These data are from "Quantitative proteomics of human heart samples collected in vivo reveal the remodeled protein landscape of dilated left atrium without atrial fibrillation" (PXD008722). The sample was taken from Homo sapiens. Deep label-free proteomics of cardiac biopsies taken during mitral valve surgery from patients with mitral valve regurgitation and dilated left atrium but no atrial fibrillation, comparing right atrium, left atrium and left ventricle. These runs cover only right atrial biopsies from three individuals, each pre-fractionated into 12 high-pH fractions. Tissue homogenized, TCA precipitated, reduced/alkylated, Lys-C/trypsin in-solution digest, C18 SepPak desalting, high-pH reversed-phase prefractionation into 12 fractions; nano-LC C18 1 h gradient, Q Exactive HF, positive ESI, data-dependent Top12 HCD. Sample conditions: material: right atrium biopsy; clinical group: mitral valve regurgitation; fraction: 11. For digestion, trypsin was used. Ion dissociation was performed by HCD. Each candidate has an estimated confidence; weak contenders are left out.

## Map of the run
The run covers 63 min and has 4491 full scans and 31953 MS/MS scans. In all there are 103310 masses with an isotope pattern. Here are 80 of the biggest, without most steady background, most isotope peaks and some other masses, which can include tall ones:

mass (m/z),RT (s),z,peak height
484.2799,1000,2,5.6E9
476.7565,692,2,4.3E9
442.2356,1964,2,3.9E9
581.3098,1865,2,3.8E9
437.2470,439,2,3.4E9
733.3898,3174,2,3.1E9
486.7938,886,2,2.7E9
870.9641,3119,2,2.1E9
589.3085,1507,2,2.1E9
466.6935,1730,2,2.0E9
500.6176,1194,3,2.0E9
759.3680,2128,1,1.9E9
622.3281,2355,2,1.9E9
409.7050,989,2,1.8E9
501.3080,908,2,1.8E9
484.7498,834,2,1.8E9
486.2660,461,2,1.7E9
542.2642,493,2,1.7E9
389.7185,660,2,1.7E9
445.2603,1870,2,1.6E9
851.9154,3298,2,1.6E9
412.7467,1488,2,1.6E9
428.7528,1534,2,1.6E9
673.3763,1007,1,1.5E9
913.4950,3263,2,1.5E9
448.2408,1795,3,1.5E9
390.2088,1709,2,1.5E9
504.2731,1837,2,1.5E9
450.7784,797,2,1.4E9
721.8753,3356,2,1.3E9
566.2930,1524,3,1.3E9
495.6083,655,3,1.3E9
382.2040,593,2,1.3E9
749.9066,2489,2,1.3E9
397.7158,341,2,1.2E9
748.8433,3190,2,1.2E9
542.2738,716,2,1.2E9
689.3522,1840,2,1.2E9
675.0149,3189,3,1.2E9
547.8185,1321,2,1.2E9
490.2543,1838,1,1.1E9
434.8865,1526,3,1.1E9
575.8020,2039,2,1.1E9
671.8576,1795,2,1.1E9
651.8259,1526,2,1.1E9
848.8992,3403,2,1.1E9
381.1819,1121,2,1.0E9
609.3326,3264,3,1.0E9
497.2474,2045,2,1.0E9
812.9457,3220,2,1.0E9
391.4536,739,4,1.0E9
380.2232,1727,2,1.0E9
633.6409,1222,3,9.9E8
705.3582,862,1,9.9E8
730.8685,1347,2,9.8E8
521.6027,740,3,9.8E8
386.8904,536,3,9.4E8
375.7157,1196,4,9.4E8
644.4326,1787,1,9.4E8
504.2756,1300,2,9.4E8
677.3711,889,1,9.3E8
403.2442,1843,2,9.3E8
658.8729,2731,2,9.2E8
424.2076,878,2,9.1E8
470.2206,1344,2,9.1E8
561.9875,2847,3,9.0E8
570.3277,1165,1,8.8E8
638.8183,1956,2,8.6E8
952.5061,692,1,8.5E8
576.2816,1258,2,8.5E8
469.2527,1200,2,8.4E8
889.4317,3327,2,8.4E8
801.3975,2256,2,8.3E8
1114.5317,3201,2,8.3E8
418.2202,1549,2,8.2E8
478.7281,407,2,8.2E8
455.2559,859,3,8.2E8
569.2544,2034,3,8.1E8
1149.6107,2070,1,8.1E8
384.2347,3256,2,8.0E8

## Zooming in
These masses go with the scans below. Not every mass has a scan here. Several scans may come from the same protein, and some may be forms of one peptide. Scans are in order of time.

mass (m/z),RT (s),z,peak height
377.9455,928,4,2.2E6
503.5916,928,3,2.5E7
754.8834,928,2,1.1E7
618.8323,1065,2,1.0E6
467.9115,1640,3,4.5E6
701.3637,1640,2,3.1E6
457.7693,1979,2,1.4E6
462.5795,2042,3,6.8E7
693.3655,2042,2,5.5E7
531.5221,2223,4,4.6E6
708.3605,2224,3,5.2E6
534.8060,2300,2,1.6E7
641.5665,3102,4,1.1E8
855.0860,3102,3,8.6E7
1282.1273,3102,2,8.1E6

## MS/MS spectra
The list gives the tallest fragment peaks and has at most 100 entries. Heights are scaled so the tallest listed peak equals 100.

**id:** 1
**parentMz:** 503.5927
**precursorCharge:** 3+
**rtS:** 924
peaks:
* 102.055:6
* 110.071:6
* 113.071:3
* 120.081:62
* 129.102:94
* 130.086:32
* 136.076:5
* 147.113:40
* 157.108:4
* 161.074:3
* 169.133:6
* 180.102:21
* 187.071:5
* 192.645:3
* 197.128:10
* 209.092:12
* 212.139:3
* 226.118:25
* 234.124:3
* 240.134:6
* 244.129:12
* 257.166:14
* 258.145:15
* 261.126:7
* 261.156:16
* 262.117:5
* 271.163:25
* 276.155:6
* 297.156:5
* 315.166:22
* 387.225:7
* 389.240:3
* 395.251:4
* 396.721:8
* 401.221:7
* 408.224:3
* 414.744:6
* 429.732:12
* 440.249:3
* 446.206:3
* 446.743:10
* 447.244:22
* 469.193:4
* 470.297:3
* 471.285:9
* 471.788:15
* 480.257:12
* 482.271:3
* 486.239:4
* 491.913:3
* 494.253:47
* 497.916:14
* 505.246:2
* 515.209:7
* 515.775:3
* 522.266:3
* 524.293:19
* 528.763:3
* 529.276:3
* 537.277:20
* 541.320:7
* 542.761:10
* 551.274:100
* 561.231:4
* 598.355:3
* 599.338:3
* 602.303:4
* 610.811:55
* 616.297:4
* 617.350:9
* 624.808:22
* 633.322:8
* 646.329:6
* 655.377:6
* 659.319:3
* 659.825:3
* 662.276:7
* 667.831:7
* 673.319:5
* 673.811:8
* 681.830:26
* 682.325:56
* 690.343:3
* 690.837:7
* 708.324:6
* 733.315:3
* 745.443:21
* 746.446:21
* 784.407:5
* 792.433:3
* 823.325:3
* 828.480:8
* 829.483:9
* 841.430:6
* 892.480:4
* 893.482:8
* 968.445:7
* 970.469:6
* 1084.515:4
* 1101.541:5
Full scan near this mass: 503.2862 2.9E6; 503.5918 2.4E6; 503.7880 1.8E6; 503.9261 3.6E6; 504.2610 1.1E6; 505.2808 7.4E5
Putative peptide: RRVEPYGENFNK
ID confidence: 0.99
Peak labels: 102.06 (E immonium), 120.08 (F immonium), 129.10 (y1-H2O), 130.09 (y1-NH3), 136.08 (Y immonium), 147.11 (y1), 157.11 (b2++), 187.07 (int GE), 234.12 (int NF-CO), 244.13 (y2-NH3), 261.16 (y2), 262.12 (int NF), 271.16 (b4++), 395.25 (b3-NH3), 401.22 (b6++), 408.22 (y3), 429.73 (b7++), 482.27 (int RVEP), 494.25 (b8++), 497.92 (precursor-NH3+++), 522.27 (y4), 524.29 (b4-NH3), 541.32 (b4), 542.76 (b9-NH3++), 551.27 (b9++), 561.23 (int PYGEN), 616.30 (b10-NH3++), 624.81 (b10++), 667.83 (y11-H2O++), 673.32 (b11-NH3++), 681.83 (b11++), 708.32 (y6), 784.41 (b6-NH3), 841.43 (b7-NH3), 968.45 (y8), 970.47 (b8-NH3), 1084.52 (b9-NH3), 1101.54 (b9)

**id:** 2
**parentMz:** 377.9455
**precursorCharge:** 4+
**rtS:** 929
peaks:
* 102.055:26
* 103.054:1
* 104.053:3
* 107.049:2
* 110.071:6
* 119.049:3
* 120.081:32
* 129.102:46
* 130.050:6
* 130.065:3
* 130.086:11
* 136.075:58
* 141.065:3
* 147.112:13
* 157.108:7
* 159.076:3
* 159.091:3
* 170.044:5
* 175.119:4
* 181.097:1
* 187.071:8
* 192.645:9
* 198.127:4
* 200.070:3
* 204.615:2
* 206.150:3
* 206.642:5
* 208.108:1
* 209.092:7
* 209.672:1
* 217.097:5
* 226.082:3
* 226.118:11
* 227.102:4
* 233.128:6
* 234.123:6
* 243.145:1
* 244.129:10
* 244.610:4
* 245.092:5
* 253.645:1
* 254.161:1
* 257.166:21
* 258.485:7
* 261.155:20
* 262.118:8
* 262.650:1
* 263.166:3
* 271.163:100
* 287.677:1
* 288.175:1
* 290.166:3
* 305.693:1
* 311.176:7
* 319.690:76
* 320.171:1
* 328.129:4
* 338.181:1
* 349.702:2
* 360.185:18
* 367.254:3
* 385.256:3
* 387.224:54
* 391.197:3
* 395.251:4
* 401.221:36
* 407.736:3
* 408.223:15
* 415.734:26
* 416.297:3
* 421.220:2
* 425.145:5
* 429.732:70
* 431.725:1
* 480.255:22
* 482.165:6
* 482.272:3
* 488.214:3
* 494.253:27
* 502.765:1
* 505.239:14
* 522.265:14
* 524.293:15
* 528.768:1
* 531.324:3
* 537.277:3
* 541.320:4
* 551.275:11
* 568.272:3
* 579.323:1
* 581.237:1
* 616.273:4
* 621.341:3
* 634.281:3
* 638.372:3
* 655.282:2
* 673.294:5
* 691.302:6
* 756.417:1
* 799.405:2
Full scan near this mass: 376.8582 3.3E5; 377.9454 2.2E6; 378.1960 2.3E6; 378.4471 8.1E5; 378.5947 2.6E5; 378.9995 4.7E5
Same neutral mass as scan 1, in a different charge state and at about the same time. The peaks in common include scan 1's b6++, b7++, b8++, b9++, y1, y2, y3 and y4.
Putative peptide: RRVEPYGENFNK
ID confidence: 0.99
Peak labels: 102.06 (E immonium), 120.08 (F immonium), 129.10 (y1-H2O), 130.09 (y1-NH3), 136.08 (Y immonium), 147.11 (y1), 157.11 (b2++), 159.08 (int GE-CO), 187.07 (int GE), 198.13 (b3-NH3++), 204.62 (y3++), 206.64 (b3++), 209.09 (int EP-H2O), 227.10 (int EP), 234.12 (int NF-CO), 243.15 (y2-H2O), 244.13 (y2-NH3), 261.16 (y2), 262.12 (int NF), 262.65 (b4-NH3++), 271.16 (b4++), 311.18 (b5-NH3++), 319.69 (b5++), 391.20 (y3-NH3), 395.25 (b3-NH3), 401.22 (b6++), 408.22 (y3), 421.22 (b7-NH3++), 429.73 (b7++), 482.27 (int RVEP), 494.25 (b8++), 505.24 (y4-NH3), 522.27 (y4), 524.29 (b4-NH3), 541.32 (b4), 551.28 (b9++), 621.34 (b5-NH3), 634.28 (y5-NH3), 638.37 (b5), 691.30 (y6-NH3)

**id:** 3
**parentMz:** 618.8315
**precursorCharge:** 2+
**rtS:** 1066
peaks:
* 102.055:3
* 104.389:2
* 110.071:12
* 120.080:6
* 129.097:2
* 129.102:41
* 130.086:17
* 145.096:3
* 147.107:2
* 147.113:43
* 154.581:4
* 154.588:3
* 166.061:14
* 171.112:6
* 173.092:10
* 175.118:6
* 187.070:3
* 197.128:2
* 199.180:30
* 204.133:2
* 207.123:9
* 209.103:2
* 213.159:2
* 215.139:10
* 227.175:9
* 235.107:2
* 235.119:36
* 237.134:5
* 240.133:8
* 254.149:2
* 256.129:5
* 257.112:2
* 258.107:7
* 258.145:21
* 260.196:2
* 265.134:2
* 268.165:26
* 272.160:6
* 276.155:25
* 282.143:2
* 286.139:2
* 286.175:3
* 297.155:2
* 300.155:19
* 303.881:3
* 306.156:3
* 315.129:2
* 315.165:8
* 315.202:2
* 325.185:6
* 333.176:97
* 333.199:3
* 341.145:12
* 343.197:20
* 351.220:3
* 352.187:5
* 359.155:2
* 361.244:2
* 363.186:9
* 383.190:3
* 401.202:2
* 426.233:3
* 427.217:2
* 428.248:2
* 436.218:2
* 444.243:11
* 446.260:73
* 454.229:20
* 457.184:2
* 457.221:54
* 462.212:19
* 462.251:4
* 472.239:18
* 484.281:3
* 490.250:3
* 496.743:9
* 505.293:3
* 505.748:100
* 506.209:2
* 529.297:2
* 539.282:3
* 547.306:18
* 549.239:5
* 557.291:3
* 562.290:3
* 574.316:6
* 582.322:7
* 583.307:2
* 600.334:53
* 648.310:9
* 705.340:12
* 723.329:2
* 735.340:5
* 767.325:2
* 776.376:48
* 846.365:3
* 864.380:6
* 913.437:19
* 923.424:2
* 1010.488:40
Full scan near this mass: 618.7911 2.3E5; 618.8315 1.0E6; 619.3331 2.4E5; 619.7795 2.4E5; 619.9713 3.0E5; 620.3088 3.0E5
Putative peptide: LLPHANEVSQ[Deamidated]K
ID confidence: 0.99
Peak labels: 102.06 (E immonium), 110.07 (H immonium), 129.10 (y1-H2O), 130.09 (y1-NH3), 147.11 (y1), 199.18 (a2), 227.18 (b2), 258.15 (y2-H2O), 276.16 (y2), 306.16 (int PHA), 315.13 (int ANE), 363.19 (y3), 444.24 (y4-H2O), 457.22 (y8++), 462.25 (y4), 496.74 (y9-H2O++), 505.75 (y9++), 549.24 (int PHANE), 562.29 (y10++), 648.31 (int PHANEV), 705.34 (y6), 776.38 (y7), 913.44 (y8), 1010.49 (y9)

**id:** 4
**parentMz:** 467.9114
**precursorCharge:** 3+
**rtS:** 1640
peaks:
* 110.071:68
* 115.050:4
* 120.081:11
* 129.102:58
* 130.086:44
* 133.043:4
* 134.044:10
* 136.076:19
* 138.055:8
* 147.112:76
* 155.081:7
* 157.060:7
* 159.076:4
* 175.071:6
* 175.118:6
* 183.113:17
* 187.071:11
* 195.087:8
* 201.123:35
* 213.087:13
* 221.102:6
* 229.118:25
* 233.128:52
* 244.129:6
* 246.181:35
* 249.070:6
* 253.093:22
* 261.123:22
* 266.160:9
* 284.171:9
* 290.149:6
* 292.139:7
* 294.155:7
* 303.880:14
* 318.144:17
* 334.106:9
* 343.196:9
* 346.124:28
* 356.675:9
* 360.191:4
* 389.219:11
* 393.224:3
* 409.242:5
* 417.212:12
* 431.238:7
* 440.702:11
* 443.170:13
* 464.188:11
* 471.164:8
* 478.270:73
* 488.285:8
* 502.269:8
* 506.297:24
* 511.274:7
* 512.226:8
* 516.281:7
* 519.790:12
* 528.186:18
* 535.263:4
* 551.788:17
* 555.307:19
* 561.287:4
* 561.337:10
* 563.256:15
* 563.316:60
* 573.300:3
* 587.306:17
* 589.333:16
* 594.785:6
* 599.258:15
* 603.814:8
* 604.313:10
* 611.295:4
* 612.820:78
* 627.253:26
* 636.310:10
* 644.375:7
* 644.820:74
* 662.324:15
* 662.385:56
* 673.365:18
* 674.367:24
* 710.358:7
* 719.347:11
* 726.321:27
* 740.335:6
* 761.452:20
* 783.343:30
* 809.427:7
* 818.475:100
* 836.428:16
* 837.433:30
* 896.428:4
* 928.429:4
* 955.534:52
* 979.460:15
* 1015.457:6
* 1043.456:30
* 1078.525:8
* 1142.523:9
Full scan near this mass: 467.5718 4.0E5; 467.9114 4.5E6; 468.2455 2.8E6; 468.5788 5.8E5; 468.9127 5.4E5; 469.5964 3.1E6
Putative peptide: IDAM[Oxidation]HGVVGPYVK
ID confidence: 0.99
Peak labels: 110.07 (H immonium), 129.10 (y1-H2O), 130.09 (y1-NH3), 136.08 (Y immonium), 147.11 (y1), 155.08 (int GP), 159.08 (int DA-CO), 187.07 (int DA), 195.09 (int HG), 201.12 (a2), 229.12 (b2), 233.13 (int PY-CO), 246.18 (y2), 261.12 (int PY), 294.16 (int HGV), 318.14 (int GPY), 334.11 (int DAM[Oxidation]), 360.19 (int PYV), 393.22 (int HGVV), 409.24 (y3), 417.21 (int VGPY), 471.16 (int DAM[Oxidation]H), 478.27 (y9++), 488.29 (y4-H2O), 506.30 (y4), 519.79 (y10-CH4SO++), 551.79 (y10++), 555.31 (y11-CH4SO++), 563.32 (y5), 587.31 (y11++), 612.82 (y12-CH4SO++), 636.31 (y12-NH3++), 644.82 (y12++), 662.39 (y6), 740.34 (b7), 761.45 (y7), 818.48 (y8), 896.43 (b9), 955.53 (y9)

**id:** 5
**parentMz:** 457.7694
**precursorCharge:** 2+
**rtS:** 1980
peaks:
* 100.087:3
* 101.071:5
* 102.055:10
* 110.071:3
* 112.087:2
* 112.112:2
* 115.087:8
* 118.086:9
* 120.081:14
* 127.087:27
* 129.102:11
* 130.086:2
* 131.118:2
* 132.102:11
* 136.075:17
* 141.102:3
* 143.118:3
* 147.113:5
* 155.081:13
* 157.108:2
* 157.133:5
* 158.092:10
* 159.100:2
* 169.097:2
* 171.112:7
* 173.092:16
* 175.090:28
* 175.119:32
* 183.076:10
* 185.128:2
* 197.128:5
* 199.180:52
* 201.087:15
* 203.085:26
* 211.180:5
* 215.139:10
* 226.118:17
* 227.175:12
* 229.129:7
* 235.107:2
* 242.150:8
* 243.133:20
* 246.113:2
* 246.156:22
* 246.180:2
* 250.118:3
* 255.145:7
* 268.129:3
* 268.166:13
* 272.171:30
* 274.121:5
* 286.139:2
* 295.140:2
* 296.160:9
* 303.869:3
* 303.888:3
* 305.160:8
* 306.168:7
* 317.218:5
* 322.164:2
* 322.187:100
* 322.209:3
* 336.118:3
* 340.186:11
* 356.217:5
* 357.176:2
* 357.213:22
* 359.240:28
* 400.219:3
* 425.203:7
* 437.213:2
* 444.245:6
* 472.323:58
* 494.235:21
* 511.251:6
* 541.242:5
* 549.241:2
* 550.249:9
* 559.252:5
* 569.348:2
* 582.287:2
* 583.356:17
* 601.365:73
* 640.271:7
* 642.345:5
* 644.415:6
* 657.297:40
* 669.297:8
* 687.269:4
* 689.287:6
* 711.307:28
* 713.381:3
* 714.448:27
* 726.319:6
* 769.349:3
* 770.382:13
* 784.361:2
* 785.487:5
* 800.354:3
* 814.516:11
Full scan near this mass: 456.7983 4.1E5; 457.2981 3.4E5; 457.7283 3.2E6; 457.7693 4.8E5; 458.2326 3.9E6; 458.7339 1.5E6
Putative peptide: EAIQ[Deamidated]LIAR
ID confidence: 0.99
Peak labels: 102.06 (a1), 112.09 (R-NH3 immonium), 157.11 (y1-H2O), 158.09 (y1-NH3), 173.09 (a2), 175.12 (y1), 183.08 (b2-H2O), 201.09 (b2), 229.13 (y2-NH3), 246.16 (y2), 296.16 (b3-H2O), 356.22 (int IQ[Deamidated]L), 359.24 (y3), 425.20 (b4-H2O), 472.32 (y4), 601.37 (y5), 714.45 (y6), 785.49 (y7)

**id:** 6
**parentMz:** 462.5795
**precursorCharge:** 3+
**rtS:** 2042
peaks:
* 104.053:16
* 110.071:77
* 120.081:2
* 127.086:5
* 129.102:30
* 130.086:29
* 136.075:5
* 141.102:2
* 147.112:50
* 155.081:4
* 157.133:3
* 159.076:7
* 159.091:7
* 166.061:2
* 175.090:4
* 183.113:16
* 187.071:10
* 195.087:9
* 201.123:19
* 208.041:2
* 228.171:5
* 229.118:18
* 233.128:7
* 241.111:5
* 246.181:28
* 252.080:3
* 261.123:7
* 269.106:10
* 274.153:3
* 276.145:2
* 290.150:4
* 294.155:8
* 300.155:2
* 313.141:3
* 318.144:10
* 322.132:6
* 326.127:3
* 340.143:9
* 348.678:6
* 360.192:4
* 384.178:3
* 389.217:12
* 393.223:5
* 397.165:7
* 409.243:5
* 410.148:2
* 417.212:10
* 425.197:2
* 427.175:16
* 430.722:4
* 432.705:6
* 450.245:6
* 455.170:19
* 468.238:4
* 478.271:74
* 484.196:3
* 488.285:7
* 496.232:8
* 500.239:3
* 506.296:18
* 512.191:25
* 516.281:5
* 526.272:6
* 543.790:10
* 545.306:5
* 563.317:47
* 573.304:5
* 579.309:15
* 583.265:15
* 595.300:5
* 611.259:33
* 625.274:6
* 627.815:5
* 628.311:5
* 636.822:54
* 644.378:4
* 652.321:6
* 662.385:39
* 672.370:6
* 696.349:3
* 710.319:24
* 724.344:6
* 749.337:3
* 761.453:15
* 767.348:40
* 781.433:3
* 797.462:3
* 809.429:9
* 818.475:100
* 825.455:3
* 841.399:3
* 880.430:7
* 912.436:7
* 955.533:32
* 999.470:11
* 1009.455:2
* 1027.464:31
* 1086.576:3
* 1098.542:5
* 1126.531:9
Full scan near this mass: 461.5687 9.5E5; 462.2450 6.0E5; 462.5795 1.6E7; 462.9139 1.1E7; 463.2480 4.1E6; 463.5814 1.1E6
Against scan 4, the neutral mass is about 16.00 Da lighter. Recurring here: scan 4's y3, y4, y5, y6, y7, y8, y9 and y9++. Shifted by that mass, divided by the ion's charge: that scan's b7 to 724.34, b9 to 880.43, y10++ to 543.79, y11++ to 579.31, y12++ to 636.82.
Putative peptide: IDAMHGVVGPYVK
ID confidence: 0.99
Peak labels: 104.05 (M immonium), 110.07 (H immonium), 127.09 (int GP-CO), 129.10 (y1-H2O), 130.09 (y1-NH3), 136.08 (Y immonium), 147.11 (y1), 155.08 (int GP), 159.08 (int DA-CO), 187.07 (int DA), 195.09 (int HG), 201.12 (a2), 228.17 (y2-H2O), 229.12 (b2), 233.13 (int PY-CO), 241.11 (int MH-CO), 246.18 (y2), 261.12 (int PY), 269.11 (int MH), 294.16 (int HGV), 300.16 (b3), 313.14 (b6++), 318.14 (int GPY), 326.13 (int MHG), 340.14 (int AMH), 360.19 (int PYV), 393.22 (int HGVV), 397.17 (int AMHG), 409.24 (y3), 417.21 (int VGPY), 425.20 (int MHGV), 455.17 (int DAMH), 478.27 (y9++), 488.29 (y4-H2O), 506.30 (y4), 543.79 (y10++), 563.32 (y5), 579.31 (y11++), 625.27 (b6), 627.82 (y12-H2O++), 628.31 (y12-NH3++), 636.82 (y12++), 662.39 (y6), 696.35 (a7), 724.34 (b7), 761.45 (y7), 818.48 (y8), 880.43 (b9), 955.53 (y9), 1086.58 (y10)

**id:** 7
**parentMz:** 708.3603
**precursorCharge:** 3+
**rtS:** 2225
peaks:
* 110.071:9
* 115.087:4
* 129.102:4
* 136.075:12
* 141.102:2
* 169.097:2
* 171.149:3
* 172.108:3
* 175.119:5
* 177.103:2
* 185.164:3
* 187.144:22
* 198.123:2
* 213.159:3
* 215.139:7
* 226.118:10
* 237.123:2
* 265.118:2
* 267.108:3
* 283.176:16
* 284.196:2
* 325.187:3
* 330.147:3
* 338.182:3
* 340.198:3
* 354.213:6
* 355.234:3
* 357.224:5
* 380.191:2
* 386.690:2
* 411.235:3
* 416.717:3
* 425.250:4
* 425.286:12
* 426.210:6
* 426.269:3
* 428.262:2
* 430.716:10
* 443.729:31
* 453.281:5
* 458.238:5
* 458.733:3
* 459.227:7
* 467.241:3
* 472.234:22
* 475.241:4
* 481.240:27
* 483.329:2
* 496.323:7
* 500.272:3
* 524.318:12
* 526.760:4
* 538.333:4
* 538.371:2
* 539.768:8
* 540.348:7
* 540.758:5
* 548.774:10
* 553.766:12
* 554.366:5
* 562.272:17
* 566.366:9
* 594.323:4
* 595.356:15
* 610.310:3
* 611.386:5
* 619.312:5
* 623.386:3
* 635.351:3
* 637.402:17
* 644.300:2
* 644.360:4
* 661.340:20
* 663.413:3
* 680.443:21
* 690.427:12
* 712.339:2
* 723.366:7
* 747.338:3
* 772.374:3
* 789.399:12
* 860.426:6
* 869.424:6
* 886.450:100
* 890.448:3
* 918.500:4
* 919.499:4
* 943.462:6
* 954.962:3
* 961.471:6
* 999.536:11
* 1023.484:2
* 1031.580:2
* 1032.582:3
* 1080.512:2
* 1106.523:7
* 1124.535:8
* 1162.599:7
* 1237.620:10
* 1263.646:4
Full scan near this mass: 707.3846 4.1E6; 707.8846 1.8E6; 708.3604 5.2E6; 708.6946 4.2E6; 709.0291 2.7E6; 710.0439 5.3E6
Putative peptide: TLEHLEHTYLPQVSHYR
ID confidence: 0.99
Peak labels: 110.07 (H immonium), 136.08 (Y immonium), 175.12 (y1), 187.14 (a2), 198.12 (int PQ-CO), 215.14 (b2), 226.12 (int PQ), 237.12 (int TY-CO), 265.12 (int TY), 267.11 (int EH), 325.19 (int PQV), 338.18 (y2), 380.19 (int LEH), 386.69 (y6-NH3++), 430.72 (b7++), 443.73 (y7++), 472.23 (b8-H2O++), 475.24 (y3), 481.24 (b4), 500.27 (y8++), 553.77 (b9-H2O++), 562.27 (y4), 594.32 (b5), 610.31 (b10-H2O++), 619.31 (b10++), 661.34 (y5), 712.34 (int PQVSHY), 723.37 (b6), 772.37 (y6-NH3), 789.40 (y6), 860.43 (b7), 869.42 (y7-NH3), 886.45 (y7), 890.45 (y14++), 943.46 (b8-H2O), 954.96 (y15++), 961.47 (b8), 999.54 (y8), 1106.52 (b9-H2O), 1124.54 (b9), 1162.60 (y9), 1237.62 (b10), 1263.65 (y10)

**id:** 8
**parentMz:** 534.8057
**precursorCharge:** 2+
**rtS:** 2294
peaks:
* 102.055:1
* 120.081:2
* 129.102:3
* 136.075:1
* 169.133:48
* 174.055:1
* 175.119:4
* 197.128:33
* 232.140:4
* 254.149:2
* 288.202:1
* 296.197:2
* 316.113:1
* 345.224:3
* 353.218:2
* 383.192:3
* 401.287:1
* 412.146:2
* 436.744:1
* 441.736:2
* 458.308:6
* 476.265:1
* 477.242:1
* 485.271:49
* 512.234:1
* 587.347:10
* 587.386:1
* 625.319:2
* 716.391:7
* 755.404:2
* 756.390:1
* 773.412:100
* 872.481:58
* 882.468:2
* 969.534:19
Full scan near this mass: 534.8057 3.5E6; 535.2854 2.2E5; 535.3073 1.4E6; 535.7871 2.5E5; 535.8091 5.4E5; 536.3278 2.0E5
Putative peptide: [Acetyl]-TQLPELGLR
ID confidence: 0.80
Peak labels: 102.06 (E immonium), 175.12 (y1), 288.20 (y2), 345.22 (y3), 458.31 (y4), 587.35 (y5)

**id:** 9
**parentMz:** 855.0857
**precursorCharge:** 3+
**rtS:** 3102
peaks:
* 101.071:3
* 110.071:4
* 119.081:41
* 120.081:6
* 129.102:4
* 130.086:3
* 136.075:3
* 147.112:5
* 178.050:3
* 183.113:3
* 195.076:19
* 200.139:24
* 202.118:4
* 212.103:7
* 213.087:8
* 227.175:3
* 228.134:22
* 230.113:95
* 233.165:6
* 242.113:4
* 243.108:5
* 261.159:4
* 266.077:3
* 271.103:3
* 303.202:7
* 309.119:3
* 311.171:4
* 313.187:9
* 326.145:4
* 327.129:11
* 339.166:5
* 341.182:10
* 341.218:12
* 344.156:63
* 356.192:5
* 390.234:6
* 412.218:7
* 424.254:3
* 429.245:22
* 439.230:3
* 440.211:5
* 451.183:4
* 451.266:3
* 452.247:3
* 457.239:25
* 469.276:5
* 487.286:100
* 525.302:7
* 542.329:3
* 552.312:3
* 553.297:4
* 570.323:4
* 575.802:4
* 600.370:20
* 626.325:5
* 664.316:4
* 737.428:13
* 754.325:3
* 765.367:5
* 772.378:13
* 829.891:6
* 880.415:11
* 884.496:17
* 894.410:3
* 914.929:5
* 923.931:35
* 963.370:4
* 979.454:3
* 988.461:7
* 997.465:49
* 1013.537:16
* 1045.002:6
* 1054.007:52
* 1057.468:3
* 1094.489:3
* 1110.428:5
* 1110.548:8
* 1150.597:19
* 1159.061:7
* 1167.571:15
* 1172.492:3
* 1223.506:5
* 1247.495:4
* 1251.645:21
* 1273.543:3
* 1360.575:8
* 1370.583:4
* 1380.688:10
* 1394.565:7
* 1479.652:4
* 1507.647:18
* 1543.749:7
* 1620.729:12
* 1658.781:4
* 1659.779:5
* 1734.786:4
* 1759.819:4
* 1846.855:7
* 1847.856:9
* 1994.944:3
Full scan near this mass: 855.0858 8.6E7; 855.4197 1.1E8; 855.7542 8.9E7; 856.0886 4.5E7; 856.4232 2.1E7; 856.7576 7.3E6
Putative peptide: TQNILFSTDYETHEFHLPSGVK
ID confidence: 0.99
Peak labels: 101.07 (Q immonium), 110.07 (H immonium), 120.08 (F immonium), 129.10 (y1-H2O), 130.09 (y1-NH3), 136.08 (Y immonium), 147.11 (y1), 200.14 (int NI-CO), 202.12 (a2), 212.10 (b2-H2O), 213.09 (b2-NH3), 227.18 (int IL), 228.13 (int NI), 230.11 (b2), 233.17 (int LF-CO), 242.11 (int PSG), 243.11 (int QN), 261.16 (int LF), 303.20 (y3), 326.15 (b3-H2O), 327.13 (b3-NH3), 341.18 (int PSGV), 341.22 (int NIL), 344.16 (b3), 356.19 (int QNI), 390.23 (y4), 429.25 (a4), 439.23 (b4-H2O), 440.21 (b4-NH3), 451.18 (int FSTD), 457.24 (b4), 469.28 (y5-H2O), 487.29 (y5), 542.33 (a5), 552.31 (b5-H2O), 553.30 (b5-NH3), 570.32 (b5), 575.80 (y10++), 600.37 (y6), 626.33 (y11++), 737.43 (y7), 772.38 (y13++), 829.89 (y14++), 880.42 (y15++), 884.50 (y8), 914.93 (y16-H2O++), 923.93 (y16++), 988.46 (y17-H2O++), 997.47 (y17++), 1013.54 (y9), 1045.00 (y18-H2O++), 1054.01 (y18++), 1110.55 (y19++), 1150.60 (y10), 1159.06 (y20-NH3++), 1167.57 (y20++), 1251.65 (y11), 1380.69 (y12), 1543.75 (y13), 1658.78 (y14), 1659.78 (y14 isotope), 1759.82 (y15), 1846.86 (y16), 1847.86 (y16 isotope)

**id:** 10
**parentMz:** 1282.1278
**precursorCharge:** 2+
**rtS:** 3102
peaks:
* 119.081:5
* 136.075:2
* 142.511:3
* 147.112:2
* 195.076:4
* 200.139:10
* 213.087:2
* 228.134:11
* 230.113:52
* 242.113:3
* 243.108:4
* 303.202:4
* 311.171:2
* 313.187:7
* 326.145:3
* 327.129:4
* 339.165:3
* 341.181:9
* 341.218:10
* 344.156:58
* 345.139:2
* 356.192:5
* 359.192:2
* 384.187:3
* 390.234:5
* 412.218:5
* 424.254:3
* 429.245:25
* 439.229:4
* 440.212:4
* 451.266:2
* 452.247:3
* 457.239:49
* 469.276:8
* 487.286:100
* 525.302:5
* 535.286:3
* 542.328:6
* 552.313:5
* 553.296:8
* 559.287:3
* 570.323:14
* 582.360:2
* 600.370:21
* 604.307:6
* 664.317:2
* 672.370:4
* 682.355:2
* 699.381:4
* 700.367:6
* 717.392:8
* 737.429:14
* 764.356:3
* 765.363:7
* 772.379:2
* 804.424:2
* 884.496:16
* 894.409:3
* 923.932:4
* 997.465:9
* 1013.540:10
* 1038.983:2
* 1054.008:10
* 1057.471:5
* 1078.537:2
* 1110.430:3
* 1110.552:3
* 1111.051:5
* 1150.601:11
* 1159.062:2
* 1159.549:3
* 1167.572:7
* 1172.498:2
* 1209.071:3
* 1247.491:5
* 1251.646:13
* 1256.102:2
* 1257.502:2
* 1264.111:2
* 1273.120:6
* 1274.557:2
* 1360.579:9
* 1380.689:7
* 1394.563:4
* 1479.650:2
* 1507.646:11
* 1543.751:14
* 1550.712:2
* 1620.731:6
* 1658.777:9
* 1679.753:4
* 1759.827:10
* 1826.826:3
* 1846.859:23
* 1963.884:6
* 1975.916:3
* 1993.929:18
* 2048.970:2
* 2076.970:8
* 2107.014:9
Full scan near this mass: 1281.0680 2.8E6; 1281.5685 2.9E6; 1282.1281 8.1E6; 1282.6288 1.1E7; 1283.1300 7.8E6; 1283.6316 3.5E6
The same neutral mass as scan 9, in a different charge state and at about the same time. The peaks in common include that scan's y14, y15, y16, y16++, y17++, y18++, y19++ and y20++.
Putative peptide: TQNILFSTDYETHEFHLPSGVK
ID confidence: 0.99
Peak labels: 136.08 (Y immonium), 147.11 (y1), 200.14 (int NI-CO), 213.09 (b2-NH3), 228.13 (int NI), 230.11 (b2), 242.11 (int PSG), 243.11 (int QN), 303.20 (y3), 326.15 (b3-H2O), 327.13 (b3-NH3), 341.18 (int PSGV), 341.22 (int NIL), 344.16 (b3), 356.19 (int QNI), 390.23 (y4), 429.25 (a4), 439.23 (b4-H2O), 440.21 (b4-NH3), 457.24 (b4), 469.28 (y5-H2O), 487.29 (y5), 542.33 (a5), 552.31 (b5-H2O), 553.30 (b5-NH3), 570.32 (b5), 582.36 (y6-H2O), 600.37 (y6), 699.38 (b6-H2O), 700.37 (b6-NH3), 717.39 (b6), 737.43 (y7), 772.38 (y13++), 804.42 (b7), 884.50 (y8), 923.93 (y16++), 997.47 (y17++), 1013.54 (y9), 1038.98 (b17++), 1054.01 (y18++), 1110.55 (y19++), 1111.05 (y19++ isotope), 1150.60 (y10), 1159.06 (y20-NH3++), 1167.57 (y20++), 1209.07 (b21++), 1251.65 (y11), 1273.12 (precursor-H2O++), 1380.69 (y12), 1543.75 (y13), 1550.71 (b13), 1658.78 (y14), 1679.75 (b14), 1759.83 (y15), 1826.83 (b15), 1846.86 (y16), 1963.88 (b16), 1975.92 (y17-H2O), 1993.93 (y17), 2048.97 (a17), 2076.97 (b17), 2107.01 (y18)

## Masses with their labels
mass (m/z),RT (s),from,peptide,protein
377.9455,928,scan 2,RRVEPYGENFNK,APOA4
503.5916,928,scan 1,RRVEPYGENFNK,APOA4
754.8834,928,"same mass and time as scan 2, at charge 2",RRVEPYGENFNK,APOA4
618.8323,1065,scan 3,LLPHANEVSQ[Deamidated]K,APOA4
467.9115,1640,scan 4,IDAM[Oxidation]HGVVGPYVK,PGM1
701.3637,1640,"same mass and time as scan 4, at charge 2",IDAM[Oxidation]HGVVGPYVK,PGM1
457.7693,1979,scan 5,EAIQ[Deamidated]LIAR,PGM1
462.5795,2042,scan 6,IDAMHGVVGPYVK,PGM1
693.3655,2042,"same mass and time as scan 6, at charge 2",IDAMHGVVGPYVK,PGM1
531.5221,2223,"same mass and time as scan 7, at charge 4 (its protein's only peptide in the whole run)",TLEHLEHTYLPQVSHYR,EXOC6B (rests on one peptide)
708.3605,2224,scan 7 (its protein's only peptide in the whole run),TLEHLEHTYLPQVSHYR,EXOC6B (rests on one peptide)
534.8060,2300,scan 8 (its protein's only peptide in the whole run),[Acetyl]-TQLPELGLR (uncertain),"NDUFV1-DT, if the peptide is right (rests on one peptide)"
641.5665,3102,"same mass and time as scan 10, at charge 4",TQNILFSTDYETHEFHLPSGVK,SGCB
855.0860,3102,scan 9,TQNILFSTDYETHEFHLPSGVK,SGCB
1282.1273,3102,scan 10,TQNILFSTDYETHEFHLPSGVK,SGCB

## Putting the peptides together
- Scans 1, 2 and 3: 2 peptides of Apolipoprotein A-IV (APOA4, P06727). These scans cover residues 113-123 and 305-316 of its 396 residues.
- Scans 4, 5 and 6: 2 peptides of Phosphoglucomutase-1 (PGM1, P36871). These scans cover residues 69-76 and 222-234 of its 562 residues.